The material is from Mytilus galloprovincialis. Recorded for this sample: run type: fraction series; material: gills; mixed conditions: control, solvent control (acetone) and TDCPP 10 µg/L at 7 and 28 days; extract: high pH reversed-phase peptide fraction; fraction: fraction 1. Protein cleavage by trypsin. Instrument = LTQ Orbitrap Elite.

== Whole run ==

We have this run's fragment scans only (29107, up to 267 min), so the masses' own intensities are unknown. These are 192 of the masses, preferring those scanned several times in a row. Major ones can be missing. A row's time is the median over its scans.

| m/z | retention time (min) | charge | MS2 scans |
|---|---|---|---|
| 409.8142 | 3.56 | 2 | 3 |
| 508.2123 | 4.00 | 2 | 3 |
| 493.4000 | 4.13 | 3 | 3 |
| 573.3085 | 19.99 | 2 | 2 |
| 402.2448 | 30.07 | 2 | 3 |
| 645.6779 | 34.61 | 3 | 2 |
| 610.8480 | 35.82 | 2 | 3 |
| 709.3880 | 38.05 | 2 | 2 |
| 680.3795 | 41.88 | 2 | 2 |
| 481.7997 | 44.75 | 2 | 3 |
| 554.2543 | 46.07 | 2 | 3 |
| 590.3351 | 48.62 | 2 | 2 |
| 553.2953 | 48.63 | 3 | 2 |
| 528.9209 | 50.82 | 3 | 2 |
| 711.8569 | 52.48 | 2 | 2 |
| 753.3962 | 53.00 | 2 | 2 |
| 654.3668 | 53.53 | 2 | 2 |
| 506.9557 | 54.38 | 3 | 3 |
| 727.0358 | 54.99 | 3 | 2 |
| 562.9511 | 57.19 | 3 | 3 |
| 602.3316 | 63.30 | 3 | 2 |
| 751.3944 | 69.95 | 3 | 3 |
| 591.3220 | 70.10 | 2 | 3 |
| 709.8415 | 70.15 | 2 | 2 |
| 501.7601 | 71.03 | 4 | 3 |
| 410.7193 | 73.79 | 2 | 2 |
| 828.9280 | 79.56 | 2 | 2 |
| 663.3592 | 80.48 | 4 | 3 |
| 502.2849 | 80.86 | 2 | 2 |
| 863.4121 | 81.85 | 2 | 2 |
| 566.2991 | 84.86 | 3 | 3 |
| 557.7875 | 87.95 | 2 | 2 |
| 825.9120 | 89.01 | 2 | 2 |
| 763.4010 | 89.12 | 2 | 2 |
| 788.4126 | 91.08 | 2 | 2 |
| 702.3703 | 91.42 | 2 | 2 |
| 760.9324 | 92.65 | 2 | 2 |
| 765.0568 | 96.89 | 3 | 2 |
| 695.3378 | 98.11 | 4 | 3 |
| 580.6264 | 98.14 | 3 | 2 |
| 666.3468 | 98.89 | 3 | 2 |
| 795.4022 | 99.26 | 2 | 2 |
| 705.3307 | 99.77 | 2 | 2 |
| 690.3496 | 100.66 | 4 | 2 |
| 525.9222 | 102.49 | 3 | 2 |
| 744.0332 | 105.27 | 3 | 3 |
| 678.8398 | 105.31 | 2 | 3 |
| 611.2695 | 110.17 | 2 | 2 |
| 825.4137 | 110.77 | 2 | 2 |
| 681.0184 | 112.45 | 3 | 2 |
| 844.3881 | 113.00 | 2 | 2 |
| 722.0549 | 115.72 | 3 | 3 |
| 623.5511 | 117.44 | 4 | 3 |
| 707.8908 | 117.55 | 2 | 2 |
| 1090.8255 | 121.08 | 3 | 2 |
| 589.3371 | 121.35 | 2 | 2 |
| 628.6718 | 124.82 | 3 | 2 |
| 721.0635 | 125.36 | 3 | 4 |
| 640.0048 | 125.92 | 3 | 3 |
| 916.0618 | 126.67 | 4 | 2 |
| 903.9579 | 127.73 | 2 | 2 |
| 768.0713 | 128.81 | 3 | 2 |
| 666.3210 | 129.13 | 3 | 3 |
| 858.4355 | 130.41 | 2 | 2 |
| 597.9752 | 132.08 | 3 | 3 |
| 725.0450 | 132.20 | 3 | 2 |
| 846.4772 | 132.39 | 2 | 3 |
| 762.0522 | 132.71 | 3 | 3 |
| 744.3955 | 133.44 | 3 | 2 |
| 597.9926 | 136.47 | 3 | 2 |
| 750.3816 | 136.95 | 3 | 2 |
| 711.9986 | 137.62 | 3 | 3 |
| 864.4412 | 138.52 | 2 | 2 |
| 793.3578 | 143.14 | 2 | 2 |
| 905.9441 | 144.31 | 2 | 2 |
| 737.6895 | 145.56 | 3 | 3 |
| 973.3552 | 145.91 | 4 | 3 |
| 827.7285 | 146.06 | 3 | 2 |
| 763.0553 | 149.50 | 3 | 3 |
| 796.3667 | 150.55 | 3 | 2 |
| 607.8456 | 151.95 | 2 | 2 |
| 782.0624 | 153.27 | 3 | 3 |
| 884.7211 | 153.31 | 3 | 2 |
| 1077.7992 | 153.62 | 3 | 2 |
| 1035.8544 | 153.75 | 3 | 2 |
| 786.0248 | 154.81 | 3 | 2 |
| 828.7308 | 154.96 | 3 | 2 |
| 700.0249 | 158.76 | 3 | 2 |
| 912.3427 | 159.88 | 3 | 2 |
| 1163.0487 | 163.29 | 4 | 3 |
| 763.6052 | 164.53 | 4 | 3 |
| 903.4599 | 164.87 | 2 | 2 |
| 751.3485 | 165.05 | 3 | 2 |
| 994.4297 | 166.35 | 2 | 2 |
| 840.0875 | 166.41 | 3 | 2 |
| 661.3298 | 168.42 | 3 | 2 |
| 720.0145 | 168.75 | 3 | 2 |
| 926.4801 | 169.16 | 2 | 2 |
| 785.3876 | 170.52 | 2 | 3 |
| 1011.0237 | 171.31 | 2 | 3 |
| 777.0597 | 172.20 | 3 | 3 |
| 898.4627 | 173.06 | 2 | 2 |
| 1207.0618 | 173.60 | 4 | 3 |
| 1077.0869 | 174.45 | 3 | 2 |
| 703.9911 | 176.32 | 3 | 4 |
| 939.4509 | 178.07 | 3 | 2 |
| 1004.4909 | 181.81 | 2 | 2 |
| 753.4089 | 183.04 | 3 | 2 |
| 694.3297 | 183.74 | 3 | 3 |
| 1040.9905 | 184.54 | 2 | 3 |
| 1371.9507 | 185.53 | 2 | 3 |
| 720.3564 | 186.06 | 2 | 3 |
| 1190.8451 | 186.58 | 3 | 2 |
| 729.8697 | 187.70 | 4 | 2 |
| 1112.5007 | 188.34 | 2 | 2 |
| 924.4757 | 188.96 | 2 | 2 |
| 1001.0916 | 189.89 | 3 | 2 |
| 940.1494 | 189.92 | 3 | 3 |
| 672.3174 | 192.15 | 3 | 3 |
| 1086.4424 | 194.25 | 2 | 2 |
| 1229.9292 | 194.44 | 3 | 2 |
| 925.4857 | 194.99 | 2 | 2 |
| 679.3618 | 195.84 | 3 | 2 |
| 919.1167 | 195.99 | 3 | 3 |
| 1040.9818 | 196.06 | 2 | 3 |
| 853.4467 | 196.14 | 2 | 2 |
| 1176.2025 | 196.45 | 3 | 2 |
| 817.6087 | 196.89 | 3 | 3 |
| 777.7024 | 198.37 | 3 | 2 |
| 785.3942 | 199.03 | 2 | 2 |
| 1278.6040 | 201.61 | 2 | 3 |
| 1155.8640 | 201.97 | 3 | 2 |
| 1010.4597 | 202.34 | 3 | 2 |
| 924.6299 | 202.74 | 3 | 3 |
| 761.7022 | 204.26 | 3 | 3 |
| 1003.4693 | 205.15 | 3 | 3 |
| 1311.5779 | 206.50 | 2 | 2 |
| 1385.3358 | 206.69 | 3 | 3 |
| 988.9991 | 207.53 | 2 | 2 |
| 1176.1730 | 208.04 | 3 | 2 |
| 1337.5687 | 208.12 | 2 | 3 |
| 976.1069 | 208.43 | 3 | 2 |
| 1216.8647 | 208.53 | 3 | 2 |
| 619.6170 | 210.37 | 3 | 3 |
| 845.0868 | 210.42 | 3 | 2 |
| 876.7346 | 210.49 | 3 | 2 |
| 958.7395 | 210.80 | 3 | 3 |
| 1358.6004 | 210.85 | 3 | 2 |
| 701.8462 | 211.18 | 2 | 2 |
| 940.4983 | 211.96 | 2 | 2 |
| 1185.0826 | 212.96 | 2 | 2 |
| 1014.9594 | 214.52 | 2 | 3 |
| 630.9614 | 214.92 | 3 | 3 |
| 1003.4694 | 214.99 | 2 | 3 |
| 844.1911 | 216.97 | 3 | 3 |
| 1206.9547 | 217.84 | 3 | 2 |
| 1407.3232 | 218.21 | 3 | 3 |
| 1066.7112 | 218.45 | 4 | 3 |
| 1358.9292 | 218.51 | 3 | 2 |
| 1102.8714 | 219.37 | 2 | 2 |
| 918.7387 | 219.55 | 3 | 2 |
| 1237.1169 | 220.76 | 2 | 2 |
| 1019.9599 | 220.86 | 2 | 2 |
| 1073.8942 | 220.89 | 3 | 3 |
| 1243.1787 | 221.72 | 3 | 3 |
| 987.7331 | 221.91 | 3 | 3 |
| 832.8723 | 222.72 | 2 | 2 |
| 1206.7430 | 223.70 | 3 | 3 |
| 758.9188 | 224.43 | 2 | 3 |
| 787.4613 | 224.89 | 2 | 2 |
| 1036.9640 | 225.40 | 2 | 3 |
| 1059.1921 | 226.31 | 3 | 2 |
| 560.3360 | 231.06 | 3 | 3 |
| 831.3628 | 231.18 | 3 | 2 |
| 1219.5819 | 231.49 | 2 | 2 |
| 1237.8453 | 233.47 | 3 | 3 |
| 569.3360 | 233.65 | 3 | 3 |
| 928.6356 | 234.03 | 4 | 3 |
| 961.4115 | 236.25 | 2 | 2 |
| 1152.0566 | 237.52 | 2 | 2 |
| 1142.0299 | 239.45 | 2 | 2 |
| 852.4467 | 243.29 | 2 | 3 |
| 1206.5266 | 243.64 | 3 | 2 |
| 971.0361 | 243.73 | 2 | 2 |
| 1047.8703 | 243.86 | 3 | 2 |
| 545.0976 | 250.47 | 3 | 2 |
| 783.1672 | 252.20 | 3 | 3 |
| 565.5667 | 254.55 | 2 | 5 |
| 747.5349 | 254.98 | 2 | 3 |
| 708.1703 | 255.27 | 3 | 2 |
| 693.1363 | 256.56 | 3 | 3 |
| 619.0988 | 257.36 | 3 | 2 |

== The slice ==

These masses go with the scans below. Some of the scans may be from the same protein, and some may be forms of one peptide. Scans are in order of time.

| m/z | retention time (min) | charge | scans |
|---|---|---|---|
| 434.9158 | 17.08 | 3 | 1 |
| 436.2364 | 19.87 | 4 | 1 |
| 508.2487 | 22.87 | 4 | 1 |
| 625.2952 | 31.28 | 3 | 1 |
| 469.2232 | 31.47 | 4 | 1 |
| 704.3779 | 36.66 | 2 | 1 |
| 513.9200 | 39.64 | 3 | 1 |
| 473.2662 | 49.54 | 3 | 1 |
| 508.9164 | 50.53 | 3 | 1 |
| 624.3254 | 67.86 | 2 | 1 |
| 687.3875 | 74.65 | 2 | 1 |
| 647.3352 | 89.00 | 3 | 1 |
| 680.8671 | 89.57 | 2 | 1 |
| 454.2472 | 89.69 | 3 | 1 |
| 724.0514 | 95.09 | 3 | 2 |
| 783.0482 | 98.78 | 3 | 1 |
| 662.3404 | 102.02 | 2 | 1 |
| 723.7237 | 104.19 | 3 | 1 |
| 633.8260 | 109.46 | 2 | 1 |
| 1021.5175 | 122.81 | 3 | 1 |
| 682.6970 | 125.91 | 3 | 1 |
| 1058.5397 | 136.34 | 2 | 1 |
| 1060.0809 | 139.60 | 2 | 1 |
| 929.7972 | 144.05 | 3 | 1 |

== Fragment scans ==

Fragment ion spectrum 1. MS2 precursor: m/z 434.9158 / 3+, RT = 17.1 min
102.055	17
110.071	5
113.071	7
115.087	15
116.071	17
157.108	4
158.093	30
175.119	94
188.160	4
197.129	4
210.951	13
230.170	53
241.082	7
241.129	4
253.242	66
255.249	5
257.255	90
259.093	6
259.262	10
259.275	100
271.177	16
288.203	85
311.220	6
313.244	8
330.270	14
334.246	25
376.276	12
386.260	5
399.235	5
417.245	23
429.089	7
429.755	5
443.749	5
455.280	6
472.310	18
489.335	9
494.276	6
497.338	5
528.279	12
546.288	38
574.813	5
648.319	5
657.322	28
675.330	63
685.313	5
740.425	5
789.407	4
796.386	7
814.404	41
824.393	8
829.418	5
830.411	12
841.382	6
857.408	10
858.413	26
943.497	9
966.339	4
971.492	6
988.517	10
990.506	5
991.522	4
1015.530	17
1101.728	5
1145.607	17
Marked peaks: 175.119 -> y1, 288.203 -> y2, 417.245 -> y3, 546.288 -> y4, 675.330 -> y5, 472.310 -> b2, 443.749 -> b5++, 1015.530 -> b6, 157.108 -> y1-H2O, 158.093 -> y1-NH3, 271.177 -> y2-NH3, 399.235 -> y3-H2O, 528.279 -> y4-H2O, 657.322 -> y5-H2O, 814.404 -> y6-NH3, 455.280 -> b2-NH3, 740.425 -> b4-NH3, 241.082 -> internal EE-H2O, 259.093 -> internal EE, 102.055 -> E immonium, 230.170 -> whole tag
Candidate: NK(+229.16)REEELR (99%)

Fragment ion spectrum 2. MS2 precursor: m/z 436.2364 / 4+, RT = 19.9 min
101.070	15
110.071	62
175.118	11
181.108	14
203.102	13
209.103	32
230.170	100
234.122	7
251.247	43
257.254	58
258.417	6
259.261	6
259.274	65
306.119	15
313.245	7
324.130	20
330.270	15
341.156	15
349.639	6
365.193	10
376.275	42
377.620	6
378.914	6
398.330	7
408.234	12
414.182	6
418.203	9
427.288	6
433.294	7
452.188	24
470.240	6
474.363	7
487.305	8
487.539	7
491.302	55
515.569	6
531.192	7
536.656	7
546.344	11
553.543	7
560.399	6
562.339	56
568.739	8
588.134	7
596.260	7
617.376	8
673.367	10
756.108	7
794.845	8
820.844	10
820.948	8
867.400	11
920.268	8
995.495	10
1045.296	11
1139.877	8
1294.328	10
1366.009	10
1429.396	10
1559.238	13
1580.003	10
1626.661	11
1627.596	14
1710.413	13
Marked peaks: 376.275 -> y1, 491.302 -> y2, 562.339 -> y3, 209.103 -> b2, 324.130 -> b3, 452.188 -> b4, 673.367 -> y4-NH3, 306.119 -> b3-H2O, 181.108 -> a2, 101.070 -> Q immonium, 110.071 -> H immonium, 230.170 -> whole tag
Candidate: HADQNK(+229.16)EQADK(+229.16) (99%)

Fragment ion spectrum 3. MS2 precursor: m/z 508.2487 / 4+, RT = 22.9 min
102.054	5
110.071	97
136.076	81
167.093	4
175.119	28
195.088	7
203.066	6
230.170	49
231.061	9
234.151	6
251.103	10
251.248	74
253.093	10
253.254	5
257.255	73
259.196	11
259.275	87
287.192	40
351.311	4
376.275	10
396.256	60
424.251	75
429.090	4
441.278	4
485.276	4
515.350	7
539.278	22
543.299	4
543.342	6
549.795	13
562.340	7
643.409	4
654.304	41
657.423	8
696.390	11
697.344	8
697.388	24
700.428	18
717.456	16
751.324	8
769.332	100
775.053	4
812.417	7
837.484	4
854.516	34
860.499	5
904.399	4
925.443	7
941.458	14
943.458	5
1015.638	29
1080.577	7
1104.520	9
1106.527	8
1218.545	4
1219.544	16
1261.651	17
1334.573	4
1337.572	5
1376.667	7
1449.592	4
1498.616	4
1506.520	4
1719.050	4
Marked peaks: 175.119 -> y1, 717.456 -> y4, 854.516 -> y5, 485.276 -> y6++, 549.795 -> y7++, 1261.651 -> y8, 1376.667 -> y9, 287.192 -> b1, 424.251 -> b2, 539.278 -> b3, 654.304 -> b4, 769.332 -> b5, 1498.616 -> b11, 515.350 -> y2-NH3, 643.409 -> y3-NH3, 700.428 -> y4-NH3, 837.484 -> y5-NH3, 1080.577 -> y7-H2O, 751.324 -> b5-H2O, 259.196 -> a1, 396.256 -> a2, 167.093 -> internal HG-CO, 195.088 -> internal HG, 203.066 -> internal DD-CO, 231.061 -> internal DD, 253.093 -> internal HD, 543.342 -> internal GQK(+229.16), 102.054 -> E immonium, 110.071 -> H immonium, 136.076 -> Y immonium, 230.170 -> whole tag
Candidate: (+229.16)-GHDDDYEDHGQK(+229.16)R (99%)

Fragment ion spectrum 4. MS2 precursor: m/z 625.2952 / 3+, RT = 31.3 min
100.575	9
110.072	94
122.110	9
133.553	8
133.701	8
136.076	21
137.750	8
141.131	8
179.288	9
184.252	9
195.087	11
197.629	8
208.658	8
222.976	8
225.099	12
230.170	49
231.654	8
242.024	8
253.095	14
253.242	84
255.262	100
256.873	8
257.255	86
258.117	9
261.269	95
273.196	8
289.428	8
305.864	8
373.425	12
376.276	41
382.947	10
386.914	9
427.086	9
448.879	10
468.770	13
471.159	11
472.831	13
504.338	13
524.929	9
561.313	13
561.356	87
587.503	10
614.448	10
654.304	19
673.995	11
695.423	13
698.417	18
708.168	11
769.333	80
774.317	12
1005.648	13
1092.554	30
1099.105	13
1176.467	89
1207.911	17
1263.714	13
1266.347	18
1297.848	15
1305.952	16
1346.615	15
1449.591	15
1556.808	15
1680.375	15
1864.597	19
Against scan 3, this peptide measures about 156.10 Da lighter. The peaks in common include that scan's b4 and b5. Moved by the same mass: that scan's y4 to 561.356 (y3 here), y5 to 698.417 (y4 here).
Marked peaks: 376.276 -> y1, 504.338 -> y2, 561.356 -> y3, 698.417 -> y4, 654.304 -> b4, 769.333 -> b5, 1176.467 -> b8, 110.072 -> H immonium, 136.076 -> Y immonium, 230.170 -> whole tag
Candidate: (+229.16)-GHDDDYEDHGQK(+229.16) (99%)

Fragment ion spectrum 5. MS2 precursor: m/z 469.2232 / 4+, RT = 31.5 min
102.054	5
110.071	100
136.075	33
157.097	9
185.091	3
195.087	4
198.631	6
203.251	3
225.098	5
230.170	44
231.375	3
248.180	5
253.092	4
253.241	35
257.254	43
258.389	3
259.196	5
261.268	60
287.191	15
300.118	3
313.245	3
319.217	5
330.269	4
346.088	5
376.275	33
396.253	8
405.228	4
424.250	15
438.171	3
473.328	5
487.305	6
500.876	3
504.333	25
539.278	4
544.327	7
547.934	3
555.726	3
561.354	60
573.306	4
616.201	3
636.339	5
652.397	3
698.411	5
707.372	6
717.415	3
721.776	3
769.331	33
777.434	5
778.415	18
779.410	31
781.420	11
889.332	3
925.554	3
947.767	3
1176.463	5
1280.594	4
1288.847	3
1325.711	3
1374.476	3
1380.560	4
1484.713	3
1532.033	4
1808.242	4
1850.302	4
The same neutral mass as scan 4, in a different charge state and at about the same time. The peaks in common include scan 4's b5, b8, y1, y2, y3 and y4.
Marked peaks: 376.275 -> y1, 504.333 -> y2, 561.354 -> y3, 698.411 -> y4, 287.191 -> b1, 424.250 -> b2, 539.278 -> b3, 769.331 -> b5, 1176.463 -> b8, 487.305 -> y2-NH3, 544.327 -> y3-NH3, 259.196 -> a1, 396.253 -> a2, 195.087 -> internal HG, 225.098 -> internal HD-CO, 253.092 -> internal HD, 346.088 -> internal DDD, 438.171 -> internal DHGQ, 102.054 -> E immonium, 110.071 -> H immonium, 136.075 -> Y immonium, 230.170 -> whole tag
Candidate: (+229.16)-GHDDDYEDHGQK(+229.16) (99%)

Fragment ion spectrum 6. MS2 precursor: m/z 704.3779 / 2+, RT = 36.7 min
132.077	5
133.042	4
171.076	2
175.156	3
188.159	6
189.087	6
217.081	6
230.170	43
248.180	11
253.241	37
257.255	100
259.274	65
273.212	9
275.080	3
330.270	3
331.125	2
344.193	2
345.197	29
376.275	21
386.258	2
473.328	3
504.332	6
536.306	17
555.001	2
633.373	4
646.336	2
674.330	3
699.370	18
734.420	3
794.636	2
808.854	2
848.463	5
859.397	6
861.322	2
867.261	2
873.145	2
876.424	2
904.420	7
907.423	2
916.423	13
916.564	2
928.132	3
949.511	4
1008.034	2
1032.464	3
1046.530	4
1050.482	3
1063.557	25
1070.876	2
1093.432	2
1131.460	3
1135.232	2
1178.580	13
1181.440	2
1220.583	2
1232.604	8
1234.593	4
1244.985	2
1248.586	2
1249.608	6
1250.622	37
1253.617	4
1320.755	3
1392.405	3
Marked peaks: 376.275 -> y1, 504.332 -> y2, 633.373 -> y3, 734.420 -> y4, 848.463 -> y5, 949.511 -> y6, 1063.557 -> y7, 345.197 -> b1, 674.330 -> b4, 904.420 -> b6, 1032.464 -> b7, 1046.530 -> y7-NH3, 646.336 -> a4, 876.424 -> a6, 230.170 -> whole tag
Candidate: (+229.16)-N(+0.98)NTNTEQK(+229.16) (99%)

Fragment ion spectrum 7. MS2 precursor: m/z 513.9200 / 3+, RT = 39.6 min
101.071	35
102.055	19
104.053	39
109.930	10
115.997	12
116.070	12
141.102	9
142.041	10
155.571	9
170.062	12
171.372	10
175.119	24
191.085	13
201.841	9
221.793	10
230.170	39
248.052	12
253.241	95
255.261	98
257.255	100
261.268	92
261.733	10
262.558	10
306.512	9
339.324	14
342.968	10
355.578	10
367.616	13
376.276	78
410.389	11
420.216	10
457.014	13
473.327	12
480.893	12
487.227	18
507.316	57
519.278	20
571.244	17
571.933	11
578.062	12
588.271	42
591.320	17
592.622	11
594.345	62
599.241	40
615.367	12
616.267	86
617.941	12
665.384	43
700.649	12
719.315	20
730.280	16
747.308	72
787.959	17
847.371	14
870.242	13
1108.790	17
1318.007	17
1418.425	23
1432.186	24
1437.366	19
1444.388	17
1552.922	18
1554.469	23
Marked peaks: 376.276 -> y1, 507.316 -> y2, 594.345 -> y3, 665.384 -> y4, 487.227 -> b4, 616.267 -> b5, 747.308 -> b6, 599.241 -> b5-NH3, 730.280 -> b6-NH3, 101.071 -> a1, 588.271 -> a5, 719.315 -> a6, 102.055 -> E immonium, 104.053 -> M immonium, 230.170 -> whole tag
Candidate: QSRDEMQASMK(+229.16) (99%)

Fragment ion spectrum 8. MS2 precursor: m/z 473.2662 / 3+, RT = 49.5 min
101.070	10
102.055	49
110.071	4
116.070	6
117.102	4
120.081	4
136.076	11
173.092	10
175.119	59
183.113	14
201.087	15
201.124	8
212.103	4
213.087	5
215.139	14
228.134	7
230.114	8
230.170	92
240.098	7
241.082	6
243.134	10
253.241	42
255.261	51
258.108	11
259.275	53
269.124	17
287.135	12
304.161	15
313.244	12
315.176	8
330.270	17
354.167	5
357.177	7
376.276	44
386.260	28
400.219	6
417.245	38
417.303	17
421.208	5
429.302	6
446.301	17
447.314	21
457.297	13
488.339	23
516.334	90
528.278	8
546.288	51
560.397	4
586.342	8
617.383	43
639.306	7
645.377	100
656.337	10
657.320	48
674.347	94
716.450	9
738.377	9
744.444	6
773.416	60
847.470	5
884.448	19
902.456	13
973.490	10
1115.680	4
Marked peaks: 175.119 -> y1, 304.161 -> y2, 417.245 -> y3, 546.288 -> y4, 674.347 -> y5, 773.416 -> y6, 902.456 -> y7, 973.490 -> y8, 516.334 -> b3, 645.377 -> b4, 744.444 -> b5, 287.135 -> y2-NH3, 400.219 -> y3-NH3, 528.278 -> y4-H2O, 656.337 -> y5-H2O, 657.320 -> y5-NH3, 884.448 -> y7-H2O, 417.303 -> a2, 488.339 -> a3, 617.383 -> a4, 716.450 -> a5, 173.092 -> internal AE-CO, 201.087 -> internal AE, 215.139 -> internal EL-CO, 228.134 -> internal VQ, 230.114 -> internal QE-CO, 240.098 -> internal QE-H2O, 243.134 -> internal EL, 258.108 -> internal QE, 357.177 -> internal EVQ, 429.302 -> internal K(+229.16)A, 101.070 -> Q immonium, 102.055 -> E immonium, 230.170 -> whole tag
Candidate: SK(+229.16)AEVQELER (99%)

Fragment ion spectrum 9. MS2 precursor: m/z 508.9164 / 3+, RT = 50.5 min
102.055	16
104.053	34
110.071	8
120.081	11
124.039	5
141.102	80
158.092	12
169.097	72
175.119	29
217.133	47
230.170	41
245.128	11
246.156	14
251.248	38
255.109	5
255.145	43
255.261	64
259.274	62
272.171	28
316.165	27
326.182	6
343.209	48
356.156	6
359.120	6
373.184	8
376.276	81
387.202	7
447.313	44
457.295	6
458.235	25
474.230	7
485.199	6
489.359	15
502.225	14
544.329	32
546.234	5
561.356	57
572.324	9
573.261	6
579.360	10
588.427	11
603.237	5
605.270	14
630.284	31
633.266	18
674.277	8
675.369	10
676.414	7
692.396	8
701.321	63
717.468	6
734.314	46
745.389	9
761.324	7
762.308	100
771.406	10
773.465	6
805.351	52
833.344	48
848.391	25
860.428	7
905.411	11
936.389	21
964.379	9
Marked peaks: 376.276 -> y1, 447.313 -> y2, 561.356 -> y3, 692.396 -> y4, 373.184 -> b3, 502.225 -> b4, 633.266 -> b5, 762.308 -> b6, 833.344 -> b7, 964.379 -> b8, 544.329 -> y3-NH3, 675.369 -> y4-NH3, 356.156 -> b3-NH3, 485.199 -> b4-NH3, 474.230 -> a4, 605.270 -> a5, 734.314 -> a6, 805.351 -> a7, 936.389 -> a8, 546.234 -> internal REME, 102.055 -> E immonium, 104.053 -> M immonium, 230.170 -> whole tag
Candidate: TDREMEAMNAK(+229.16) (99%)

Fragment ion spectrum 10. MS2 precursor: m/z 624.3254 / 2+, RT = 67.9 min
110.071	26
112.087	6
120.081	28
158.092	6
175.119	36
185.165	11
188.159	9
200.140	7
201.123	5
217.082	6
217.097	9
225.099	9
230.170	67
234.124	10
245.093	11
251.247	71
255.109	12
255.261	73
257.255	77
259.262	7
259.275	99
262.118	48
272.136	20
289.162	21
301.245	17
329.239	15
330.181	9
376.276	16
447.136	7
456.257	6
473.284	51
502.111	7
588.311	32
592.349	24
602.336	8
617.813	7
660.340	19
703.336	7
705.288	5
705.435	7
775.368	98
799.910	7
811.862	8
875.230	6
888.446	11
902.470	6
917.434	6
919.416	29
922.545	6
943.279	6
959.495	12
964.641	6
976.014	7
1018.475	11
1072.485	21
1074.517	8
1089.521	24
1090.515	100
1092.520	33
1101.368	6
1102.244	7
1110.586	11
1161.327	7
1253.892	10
Marked peaks: 175.119 -> y1, 289.162 -> y2, 473.284 -> y4, 588.311 -> y5, 703.336 -> y6, 919.416 -> y8, 329.239 -> b1, 660.340 -> b4, 775.368 -> b5, 888.446 -> b6, 959.495 -> b7, 158.092 -> y1-NH3, 272.136 -> y2-NH3, 456.257 -> y4-NH3, 301.245 -> a1, 447.136 -> internal SEDD, 112.087 -> R-NH3 immonium, 230.170 -> whole tag
Candidate: (+229.16)-VSEDDLANR (99%)

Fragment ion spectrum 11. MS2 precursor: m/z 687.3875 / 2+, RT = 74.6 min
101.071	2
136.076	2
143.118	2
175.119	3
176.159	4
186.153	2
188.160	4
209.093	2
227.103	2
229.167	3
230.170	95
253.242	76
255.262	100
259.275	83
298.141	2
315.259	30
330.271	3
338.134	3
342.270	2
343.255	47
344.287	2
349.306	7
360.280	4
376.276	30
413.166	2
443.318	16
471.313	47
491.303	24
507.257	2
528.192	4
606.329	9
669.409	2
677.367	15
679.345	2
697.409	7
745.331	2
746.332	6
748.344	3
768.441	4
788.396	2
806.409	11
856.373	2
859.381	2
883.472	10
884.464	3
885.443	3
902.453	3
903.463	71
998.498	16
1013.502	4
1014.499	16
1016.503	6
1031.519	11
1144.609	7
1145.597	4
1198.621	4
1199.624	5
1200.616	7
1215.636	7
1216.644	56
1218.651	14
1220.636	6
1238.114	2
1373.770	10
Marked peaks: 376.276 -> y1, 491.303 -> y2, 606.329 -> y3, 677.367 -> y4, 806.409 -> y5, 903.463 -> y6, 1031.519 -> y7, 343.255 -> b1, 471.313 -> b2, 697.409 -> b4, 768.441 -> b5, 883.472 -> b6, 998.498 -> b7, 788.396 -> y5-H2O, 885.443 -> y6-H2O, 1013.502 -> y7-H2O, 1014.499 -> y7-NH3, 507.257 -> y7-H2O++, 315.259 -> a1, 443.318 -> a2, 669.409 -> a4, 1373.770 -> precursor, 209.093 -> internal PE-H2O, 227.103 -> internal PE, 298.141 -> internal PEA, 413.166 -> internal PEAD, 528.192 -> internal PEADD, 101.071 -> Q immonium, 230.170 -> whole tag
Candidate: (+229.16)-LQPEADDK(+229.16) (99%)

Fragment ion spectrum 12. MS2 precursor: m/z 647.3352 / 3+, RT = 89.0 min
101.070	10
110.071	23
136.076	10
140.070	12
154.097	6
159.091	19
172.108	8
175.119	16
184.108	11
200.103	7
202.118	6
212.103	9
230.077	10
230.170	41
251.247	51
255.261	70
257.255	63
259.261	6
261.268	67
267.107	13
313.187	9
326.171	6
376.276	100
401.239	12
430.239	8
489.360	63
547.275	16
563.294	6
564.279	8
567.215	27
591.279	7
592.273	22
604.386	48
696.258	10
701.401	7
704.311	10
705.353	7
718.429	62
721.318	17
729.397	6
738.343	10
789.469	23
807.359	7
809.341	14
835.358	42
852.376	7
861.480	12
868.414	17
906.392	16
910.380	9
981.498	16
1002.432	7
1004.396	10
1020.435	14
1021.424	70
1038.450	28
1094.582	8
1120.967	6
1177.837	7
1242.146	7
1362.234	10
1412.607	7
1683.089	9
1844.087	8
Marked peaks: 376.276 -> y1, 489.360 -> y2, 604.386 -> y3, 718.429 -> y4, 789.469 -> y5, 738.343 -> b6, 852.376 -> b7, 1038.450 -> b9, 701.401 -> y4-NH3, 212.103 -> b2-H2O, 326.171 -> b3-NH3, 592.273 -> b5-NH3, 721.318 -> b6-NH3, 835.358 -> b7-NH3, 906.392 -> b8-NH3, 1020.435 -> b9-H2O, 1021.424 -> b9-NH3, 101.070 -> a1, 202.118 -> a2, 230.077 -> internal ND, 267.107 -> internal EH, 110.071 -> H immonium, 230.170 -> whole tag
Candidate: QTLEHENADLANDLK(+229.16) (99%)

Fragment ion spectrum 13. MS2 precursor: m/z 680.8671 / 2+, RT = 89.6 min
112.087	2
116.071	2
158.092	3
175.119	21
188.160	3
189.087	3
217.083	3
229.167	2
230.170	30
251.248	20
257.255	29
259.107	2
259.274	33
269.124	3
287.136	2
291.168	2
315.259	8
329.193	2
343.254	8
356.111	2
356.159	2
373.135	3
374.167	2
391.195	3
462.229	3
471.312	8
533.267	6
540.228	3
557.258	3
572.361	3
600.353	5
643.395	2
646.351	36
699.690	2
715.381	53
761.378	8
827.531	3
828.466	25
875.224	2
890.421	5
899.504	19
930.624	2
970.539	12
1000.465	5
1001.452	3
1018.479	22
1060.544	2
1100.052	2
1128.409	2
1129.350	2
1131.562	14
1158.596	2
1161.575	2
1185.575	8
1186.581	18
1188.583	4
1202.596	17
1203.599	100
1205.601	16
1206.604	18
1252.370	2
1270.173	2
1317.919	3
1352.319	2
Marked peaks: 175.119 -> y1, 391.195 -> y3, 462.229 -> y4, 533.267 -> y5, 646.351 -> y6, 761.378 -> y7, 890.421 -> y8, 1018.479 -> y9, 343.254 -> b1, 471.312 -> b2, 600.353 -> b3, 715.381 -> b4, 828.466 -> b5, 899.504 -> b6, 970.539 -> b7, 158.092 -> y1-NH3, 287.136 -> y2-NH3, 374.167 -> y3-NH3, 1000.465 -> y9-H2O, 1001.452 -> y9-NH3, 315.259 -> a1, 572.361 -> a3, 189.087 -> internal SE-CO, 217.083 -> internal SE, 373.135 -> internal QED, 112.087 -> R-NH3 immonium, 230.170 -> whole tag
Candidate: (+229.16)-LQEDLAASER (99%)

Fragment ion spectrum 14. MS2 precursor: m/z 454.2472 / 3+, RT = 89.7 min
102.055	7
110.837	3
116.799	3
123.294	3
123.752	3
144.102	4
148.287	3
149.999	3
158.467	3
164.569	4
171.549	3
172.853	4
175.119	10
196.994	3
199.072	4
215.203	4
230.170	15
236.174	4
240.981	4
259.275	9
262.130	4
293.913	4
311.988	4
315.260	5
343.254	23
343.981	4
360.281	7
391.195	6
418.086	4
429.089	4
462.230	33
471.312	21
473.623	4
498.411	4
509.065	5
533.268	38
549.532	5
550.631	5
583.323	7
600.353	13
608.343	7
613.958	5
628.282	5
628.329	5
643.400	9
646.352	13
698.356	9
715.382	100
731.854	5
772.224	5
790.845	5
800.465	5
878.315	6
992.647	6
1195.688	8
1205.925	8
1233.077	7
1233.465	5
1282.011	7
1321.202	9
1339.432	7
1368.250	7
Same neutral mass as scan 13, in a different charge state and at about the same time. Shared peaks include that scan's b2, b3, b4, y1, y3, y4, y5 and y6.
Marked peaks: 175.119 -> y1, 391.195 -> y3, 462.230 -> y4, 533.268 -> y5, 646.352 -> y6, 343.254 -> b1, 471.312 -> b2, 600.353 -> b3, 715.382 -> b4, 583.323 -> b3-NH3, 698.356 -> b4-NH3, 315.260 -> a1, 102.055 -> E immonium, 230.170 -> whole tag
Candidate: (+229.16)-LQEDLAASER (99%)

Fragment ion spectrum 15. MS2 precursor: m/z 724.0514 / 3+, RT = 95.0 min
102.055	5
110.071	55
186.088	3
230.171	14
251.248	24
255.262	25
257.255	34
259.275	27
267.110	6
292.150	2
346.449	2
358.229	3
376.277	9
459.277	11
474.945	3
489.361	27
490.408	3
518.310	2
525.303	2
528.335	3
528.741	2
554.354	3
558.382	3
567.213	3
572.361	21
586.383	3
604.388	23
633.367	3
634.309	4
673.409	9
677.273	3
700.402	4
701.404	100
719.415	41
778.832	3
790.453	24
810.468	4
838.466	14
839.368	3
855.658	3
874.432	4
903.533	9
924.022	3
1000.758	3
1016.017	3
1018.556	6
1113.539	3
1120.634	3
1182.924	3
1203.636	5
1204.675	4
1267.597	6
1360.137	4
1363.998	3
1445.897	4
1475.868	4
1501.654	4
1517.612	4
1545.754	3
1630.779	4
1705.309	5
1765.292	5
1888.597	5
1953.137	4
Compared with scan 12, the neutral mass is about 230.15 Da heavier. The peaks in common include that scan's y1, y2 and y3.
Marked peaks: 376.277 -> y1, 489.361 -> y2, 604.388 -> y3, 719.415 -> y4, 790.453 -> y5, 903.533 -> y6, 1018.556 -> y7, 1203.636 -> y9, 358.229 -> b1, 459.277 -> b2, 572.361 -> b3, 701.404 -> b4, 838.466 -> b5, 634.309 -> b9++, 586.383 -> y3-H2O, 554.354 -> b3-H2O, 673.409 -> a4, 810.468 -> a5, 186.088 -> internal NA, 267.110 -> internal EH, 102.055 -> E immonium, 110.071 -> H immonium, 230.171 -> whole tag
Candidate: (+229.16)-QTLEHENADLAN(+0.98)DLK(+229.16) (99%)

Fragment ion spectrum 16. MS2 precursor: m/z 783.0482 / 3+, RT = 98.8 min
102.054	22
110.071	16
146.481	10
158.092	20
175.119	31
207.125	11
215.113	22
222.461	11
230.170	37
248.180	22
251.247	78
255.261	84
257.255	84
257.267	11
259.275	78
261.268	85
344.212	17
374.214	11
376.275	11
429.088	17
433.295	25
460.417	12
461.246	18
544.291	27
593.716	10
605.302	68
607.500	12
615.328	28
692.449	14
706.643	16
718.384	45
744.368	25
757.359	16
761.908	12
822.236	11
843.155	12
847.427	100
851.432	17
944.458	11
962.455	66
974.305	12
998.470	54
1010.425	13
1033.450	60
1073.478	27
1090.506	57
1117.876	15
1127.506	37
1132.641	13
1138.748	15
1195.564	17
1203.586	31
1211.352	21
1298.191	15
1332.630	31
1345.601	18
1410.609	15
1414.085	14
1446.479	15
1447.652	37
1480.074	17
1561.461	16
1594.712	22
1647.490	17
Marked peaks: 175.119 -> y1, 374.214 -> y4, 461.246 -> y5, 605.302 -> y7, 718.384 -> y8, 847.427 -> y9, 962.455 -> y10, 1090.506 -> y11, 1203.586 -> y12, 1332.630 -> y13, 1447.652 -> y14, 344.212 -> b1, 544.291 -> b3, 615.328 -> b4, 744.368 -> b5, 158.092 -> y1-NH3, 215.113 -> y2-NH3, 1073.478 -> y11-NH3, 998.470 -> b7-NH3, 1127.506 -> b8-NH3, 102.054 -> E immonium, 230.170 -> whole tag
Candidate: (+229.16)-NAEAERDELQDEIGSSAAGR (99%)

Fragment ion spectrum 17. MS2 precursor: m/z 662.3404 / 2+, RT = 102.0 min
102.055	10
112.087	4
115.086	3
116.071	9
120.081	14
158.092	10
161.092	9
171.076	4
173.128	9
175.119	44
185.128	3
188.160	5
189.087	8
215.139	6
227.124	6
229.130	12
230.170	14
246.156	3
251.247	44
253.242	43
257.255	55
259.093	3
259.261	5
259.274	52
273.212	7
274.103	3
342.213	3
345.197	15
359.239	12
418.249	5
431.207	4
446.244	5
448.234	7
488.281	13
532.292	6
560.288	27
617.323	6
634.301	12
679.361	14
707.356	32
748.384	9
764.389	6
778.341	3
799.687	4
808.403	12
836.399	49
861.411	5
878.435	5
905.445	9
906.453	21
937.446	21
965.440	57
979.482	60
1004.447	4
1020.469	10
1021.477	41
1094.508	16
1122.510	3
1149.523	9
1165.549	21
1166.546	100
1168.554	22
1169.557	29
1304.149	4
Marked peaks: 175.119 -> y1, 246.156 -> y2, 359.239 -> y3, 488.281 -> y4, 617.323 -> y5, 764.389 -> y6, 878.435 -> y7, 979.482 -> y8, 345.197 -> b1, 446.244 -> b2, 560.288 -> b3, 707.356 -> b4, 836.399 -> b5, 965.440 -> b6, 158.092 -> y1-NH3, 229.130 -> y2-NH3, 342.213 -> y3-NH3, 861.411 -> y7-NH3, 431.207 -> y7-NH3++, 418.249 -> a2, 532.292 -> a3, 679.361 -> a4, 808.403 -> a5, 937.446 -> a6, 102.055 -> E immonium, 112.087 -> R-NH3 immonium, 120.081 -> F immonium, 230.170 -> whole tag
Candidate: (+229.16)-DTNFEELAR (99%)

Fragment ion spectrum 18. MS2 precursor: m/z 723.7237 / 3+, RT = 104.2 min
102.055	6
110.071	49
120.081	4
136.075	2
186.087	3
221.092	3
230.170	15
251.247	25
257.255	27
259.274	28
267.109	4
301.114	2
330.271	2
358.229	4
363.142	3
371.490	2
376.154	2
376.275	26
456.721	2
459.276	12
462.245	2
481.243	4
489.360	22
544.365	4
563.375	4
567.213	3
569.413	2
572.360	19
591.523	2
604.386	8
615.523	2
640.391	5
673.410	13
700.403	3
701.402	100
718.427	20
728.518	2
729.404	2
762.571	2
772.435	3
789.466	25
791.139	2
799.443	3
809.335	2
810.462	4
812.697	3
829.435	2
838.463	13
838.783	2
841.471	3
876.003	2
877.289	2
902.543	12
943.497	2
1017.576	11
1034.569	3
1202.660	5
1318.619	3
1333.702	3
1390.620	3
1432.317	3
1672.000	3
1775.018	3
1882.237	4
Against scan 12, this peptide measures about 229.17 Da heavier. The peaks in common include scan 12's y1, y2, y3, y4 and y5.
Marked peaks: 376.275 -> y1, 489.360 -> y2, 604.386 -> y3, 718.427 -> y4, 789.466 -> y5, 902.543 -> y6, 1017.576 -> y7, 1202.660 -> y9, 358.229 -> b1, 459.276 -> b2, 572.360 -> b3, 701.402 -> b4, 838.463 -> b5, 772.435 -> y5-NH3, 544.365 -> a3, 673.410 -> a4, 810.462 -> a5, 186.087 -> internal NA, 267.109 -> internal EH, 301.114 -> internal NAD, 481.243 -> internal TLEH, 102.055 -> E immonium, 110.071 -> H immonium, 230.170 -> whole tag
Candidate: (+229.16)-QTLEHENADLANDLK(+229.16) (99%)

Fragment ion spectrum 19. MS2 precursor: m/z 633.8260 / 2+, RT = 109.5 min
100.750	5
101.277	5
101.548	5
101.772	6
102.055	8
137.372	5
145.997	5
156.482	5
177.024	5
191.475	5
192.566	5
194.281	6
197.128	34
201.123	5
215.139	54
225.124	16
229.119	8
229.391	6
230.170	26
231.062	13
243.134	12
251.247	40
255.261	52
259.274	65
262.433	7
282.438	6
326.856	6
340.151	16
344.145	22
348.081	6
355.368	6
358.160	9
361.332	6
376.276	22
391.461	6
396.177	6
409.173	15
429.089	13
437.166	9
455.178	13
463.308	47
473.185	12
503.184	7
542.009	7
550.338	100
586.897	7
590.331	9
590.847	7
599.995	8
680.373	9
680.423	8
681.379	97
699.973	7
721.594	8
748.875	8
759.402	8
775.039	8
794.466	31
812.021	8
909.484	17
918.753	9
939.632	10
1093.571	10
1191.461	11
Marked peaks: 376.276 -> y1, 463.308 -> y2, 550.338 -> y3, 681.379 -> y4, 794.466 -> y5, 909.484 -> y6, 243.134 -> b2, 358.160 -> b3, 473.185 -> b4, 225.124 -> b2-H2O, 340.151 -> b3-H2O, 455.178 -> b4-H2O, 102.055 -> a1, 215.139 -> a2, 201.123 -> internal LD-CO, 229.119 -> internal LD, 231.062 -> internal DD, 344.145 -> internal LDD, 230.170 -> whole tag
Candidate: ELDDLMSSK(+229.16) (99%)

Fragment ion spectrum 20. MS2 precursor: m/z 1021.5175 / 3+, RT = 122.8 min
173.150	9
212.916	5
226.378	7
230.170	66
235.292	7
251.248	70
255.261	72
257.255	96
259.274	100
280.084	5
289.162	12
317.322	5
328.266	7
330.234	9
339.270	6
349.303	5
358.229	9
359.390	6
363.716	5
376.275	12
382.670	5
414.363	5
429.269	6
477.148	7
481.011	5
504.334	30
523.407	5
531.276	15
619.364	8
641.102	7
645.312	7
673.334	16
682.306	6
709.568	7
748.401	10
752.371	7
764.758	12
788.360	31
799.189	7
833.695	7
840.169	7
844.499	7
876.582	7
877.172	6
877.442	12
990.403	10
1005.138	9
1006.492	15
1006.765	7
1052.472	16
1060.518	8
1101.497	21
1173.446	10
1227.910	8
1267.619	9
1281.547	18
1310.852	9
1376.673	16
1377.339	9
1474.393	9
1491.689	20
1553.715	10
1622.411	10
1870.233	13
Marked peaks: 376.275 -> y1, 504.334 -> y2, 619.364 -> y3, 748.401 -> y4, 877.442 -> y5, 1006.492 -> y6, 1376.673 -> y9, 1491.689 -> y10, 358.229 -> b1, 429.269 -> b2, 673.334 -> b4, 788.360 -> b5, 1101.497 -> b8, 330.234 -> a1, 230.170 -> whole tag
Candidate: (+229.16)-QAEDDNQALK(+229.16)DQLEEEEDQK(+229.16) (99%)

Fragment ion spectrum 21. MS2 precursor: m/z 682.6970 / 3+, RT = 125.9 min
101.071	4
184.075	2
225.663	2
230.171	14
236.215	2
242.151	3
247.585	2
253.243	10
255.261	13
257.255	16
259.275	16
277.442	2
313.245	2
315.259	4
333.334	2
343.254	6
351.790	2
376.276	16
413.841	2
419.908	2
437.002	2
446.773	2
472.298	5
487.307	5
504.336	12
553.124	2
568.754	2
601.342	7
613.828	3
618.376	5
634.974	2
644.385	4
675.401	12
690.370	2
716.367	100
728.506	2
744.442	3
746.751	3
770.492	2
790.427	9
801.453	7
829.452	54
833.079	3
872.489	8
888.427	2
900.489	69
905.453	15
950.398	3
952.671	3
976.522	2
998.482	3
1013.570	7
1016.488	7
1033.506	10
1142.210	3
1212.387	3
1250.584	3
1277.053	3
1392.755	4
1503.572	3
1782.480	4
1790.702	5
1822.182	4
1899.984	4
Marked peaks: 376.276 -> y1, 504.336 -> y2, 618.376 -> y3, 675.401 -> y4, 790.427 -> y5, 905.453 -> y6, 1033.506 -> y7, 343.254 -> b1, 472.298 -> b2, 601.342 -> b3, 716.367 -> b4, 829.452 -> b5, 900.489 -> b6, 1013.570 -> b7, 487.307 -> y2-NH3, 888.427 -> y6-NH3, 1016.488 -> y7-NH3, 315.259 -> a1, 801.453 -> a5, 872.489 -> a6, 242.151 -> internal IQ, 101.071 -> Q immonium, 230.171 -> whole tag
Candidate: (+229.16)-LEEDLAIQDDGNQK(+229.16) (99%)

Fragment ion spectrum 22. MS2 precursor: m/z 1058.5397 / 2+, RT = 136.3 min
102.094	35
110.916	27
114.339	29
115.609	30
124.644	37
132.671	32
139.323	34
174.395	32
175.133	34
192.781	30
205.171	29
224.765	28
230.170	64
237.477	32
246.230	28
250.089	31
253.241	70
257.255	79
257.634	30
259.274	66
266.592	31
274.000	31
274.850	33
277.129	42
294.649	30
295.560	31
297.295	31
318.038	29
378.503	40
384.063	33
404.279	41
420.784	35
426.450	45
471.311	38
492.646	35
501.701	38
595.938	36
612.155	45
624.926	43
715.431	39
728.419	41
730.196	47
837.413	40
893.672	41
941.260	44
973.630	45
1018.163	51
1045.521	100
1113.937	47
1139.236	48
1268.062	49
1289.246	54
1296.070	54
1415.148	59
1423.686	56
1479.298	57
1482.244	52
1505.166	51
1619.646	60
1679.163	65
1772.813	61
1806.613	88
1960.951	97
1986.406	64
Marked peaks: 1045.521 -> y9, 471.311 -> b2, 728.419 -> b4, 230.170 -> whole tag
Candidate: (+229.16)-LQQEVEDANVELESQR (60%)

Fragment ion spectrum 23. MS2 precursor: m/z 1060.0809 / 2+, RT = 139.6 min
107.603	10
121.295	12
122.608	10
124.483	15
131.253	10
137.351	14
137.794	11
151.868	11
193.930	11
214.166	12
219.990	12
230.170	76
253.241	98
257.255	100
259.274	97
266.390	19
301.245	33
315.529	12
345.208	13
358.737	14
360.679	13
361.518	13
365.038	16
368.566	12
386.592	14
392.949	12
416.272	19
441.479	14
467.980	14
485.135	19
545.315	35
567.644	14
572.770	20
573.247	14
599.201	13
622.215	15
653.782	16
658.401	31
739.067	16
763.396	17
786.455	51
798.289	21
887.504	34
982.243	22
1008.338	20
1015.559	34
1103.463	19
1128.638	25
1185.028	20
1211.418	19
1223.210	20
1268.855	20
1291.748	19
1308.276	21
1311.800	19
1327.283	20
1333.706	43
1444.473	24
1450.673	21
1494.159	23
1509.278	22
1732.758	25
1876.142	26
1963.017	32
Marked peaks: 763.396 -> y4, 1333.706 -> y9, 416.272 -> b2, 545.315 -> b3, 658.401 -> b4, 786.455 -> b5, 887.504 -> b6, 1015.559 -> b7, 1128.638 -> b8, 301.245 -> a1, 230.170 -> whole tag
Candidate: (+229.16)-VSEIQTQLVEEEEK(+229.16) (99%)

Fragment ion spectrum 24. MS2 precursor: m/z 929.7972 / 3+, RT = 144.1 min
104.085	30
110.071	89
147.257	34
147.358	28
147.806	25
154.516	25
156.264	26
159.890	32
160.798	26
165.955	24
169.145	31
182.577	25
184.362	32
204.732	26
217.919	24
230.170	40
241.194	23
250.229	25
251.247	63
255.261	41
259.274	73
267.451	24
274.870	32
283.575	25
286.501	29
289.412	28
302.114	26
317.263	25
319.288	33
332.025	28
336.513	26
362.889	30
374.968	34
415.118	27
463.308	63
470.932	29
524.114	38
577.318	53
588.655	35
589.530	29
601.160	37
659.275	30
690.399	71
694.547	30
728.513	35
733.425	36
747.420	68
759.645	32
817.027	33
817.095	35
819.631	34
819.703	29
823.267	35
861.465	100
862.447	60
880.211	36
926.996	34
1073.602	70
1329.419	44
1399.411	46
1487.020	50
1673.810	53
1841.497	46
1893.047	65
Marked peaks: 463.308 -> y2, 1073.602 -> y8, 577.318 -> b3, 690.399 -> b4, 747.420 -> b5, 861.465 -> b6, 110.071 -> H immonium, 230.170 -> whole tag
Candidate: (+229.16)-EAFIGNHEEIDDDPVDIADSK(+229.16) (90%)

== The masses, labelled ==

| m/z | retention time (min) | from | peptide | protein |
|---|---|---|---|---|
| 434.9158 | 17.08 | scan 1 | NK(+229.16)REEELR | Myosin heavy chain (A0A8B6EPW8) |
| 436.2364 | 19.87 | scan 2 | HADQNK(+229.16)EQADK(+229.16) | Myosin heavy chain (A0A8B6EPW8) |
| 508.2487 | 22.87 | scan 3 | (+229.16)-GHDDDYEDHGQK(+229.16)R | Heterogeneous nuclear ribonucleoprotein K (A0A8B6C7D8) |
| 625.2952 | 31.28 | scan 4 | (+229.16)-GHDDDYEDHGQK(+229.16) | Heterogeneous nuclear ribonucleoprotein K (A0A8B6C7D8) |
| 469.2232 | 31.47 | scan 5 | (+229.16)-GHDDDYEDHGQK(+229.16) | Heterogeneous nuclear ribonucleoprotein K (A0A8B6C7D8) |
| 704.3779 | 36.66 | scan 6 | (+229.16)-N(+0.98)NTNTEQK(+229.16) | Beta/gamma crystallin 'Greek key' domain-containing protein (A0A8B6BM26) |
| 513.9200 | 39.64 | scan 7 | QSRDEMQASMK(+229.16) | Myosin heavy chain (A0A8B6EPW8) |
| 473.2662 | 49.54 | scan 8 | SK(+229.16)AEVQELER | Myosin heavy chain (A0A8B6EPW8) |
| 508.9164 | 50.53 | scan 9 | TDREMEAMNAK(+229.16) | Myosin heavy chain (A0A8B6EPW8) |
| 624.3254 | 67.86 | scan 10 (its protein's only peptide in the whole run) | (+229.16)-VSEDDLANR | protein-lysine 6-oxidase (A0A8B6BYT0) (rests on one peptide) |
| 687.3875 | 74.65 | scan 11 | (+229.16)-LQPEADDK(+229.16) | Uncharacterized protein (A0A8B6D786) |
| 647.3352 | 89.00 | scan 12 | QTLEHENADLANDLK(+229.16) | Myosin heavy chain (A0A8B6EPW8) |
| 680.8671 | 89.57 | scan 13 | (+229.16)-LQEDLAASER | Myosin heavy chain (A0A8B6EPW8) |
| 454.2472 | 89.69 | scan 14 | (+229.16)-LQEDLAASER | Myosin heavy chain (A0A8B6EPW8) |
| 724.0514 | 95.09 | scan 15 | (+229.16)-QTLEHENADLAN(+0.98)DLK(+229.16) | Myosin heavy chain (A0A8B6EPW8) |
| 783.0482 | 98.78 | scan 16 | (+229.16)-NAEAERDELQDEIGSSAAGR | Myosin heavy chain (A0A8B6EPW8) |
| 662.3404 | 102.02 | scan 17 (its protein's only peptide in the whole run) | (+229.16)-DTNFEELAR | 26S proteasome regulatory subunit T5 (A0A8B6BI87) (rests on one peptide) |
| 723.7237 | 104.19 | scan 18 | (+229.16)-QTLEHENADLANDLK(+229.16) | Myosin heavy chain (A0A8B6EPW8) |
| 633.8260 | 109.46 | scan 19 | ELDDLMSSK(+229.16) | Myosin heavy chain (A0A8B6EPW8) |
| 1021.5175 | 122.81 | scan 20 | (+229.16)-QAEDDNQALK(+229.16)DQLEEEEDQK(+229.16) | Myosin heavy chain (A0A8B6EPW8) |
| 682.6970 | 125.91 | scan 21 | (+229.16)-LEEDLAIQDDGNQK(+229.16) | Myosin heavy chain (A0A8B6EPW8) |
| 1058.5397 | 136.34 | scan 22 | (+229.16)-LQQEVEDANVELESQR (uncertain) | Myosin heavy chain (A0A8B6EPW8), if the peptide is right |
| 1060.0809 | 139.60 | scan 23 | (+229.16)-VSEIQTQLVEEEEK(+229.16) | Myosin heavy chain (A0A8B6EPW8) |
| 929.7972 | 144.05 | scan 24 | (+229.16)-EAFIGNHEEIDDDPVDIADSK(+229.16) | 45 kDa calcium-binding protein (A0A8B6DSQ5) |

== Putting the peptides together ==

- Scans 1, 2, 7, 8, 9, 12, 13, 14, 15, 16, 18, 19, 20, 21 and 23: 12 peptides of Myosin heavy chain (MGAL_10B062845, A0A8B6EPW8). These scans cover residues 396-405, 508-521, 533-546, 695-702, 752-766, 865-884, 922-932, 1037-1045, 1191-1201, 1217-1226, 1230-1249 and 1389-1399 of its 1489 residues. Scan 22 may belong here too.
- Scans 3, 4 and 5: 2 peptides of Heterogeneous nuclear ribonucleoprotein K (MGAL_10B008791, A0A8B6C7D8). These scans cover residues 13-25 of its 491 residues.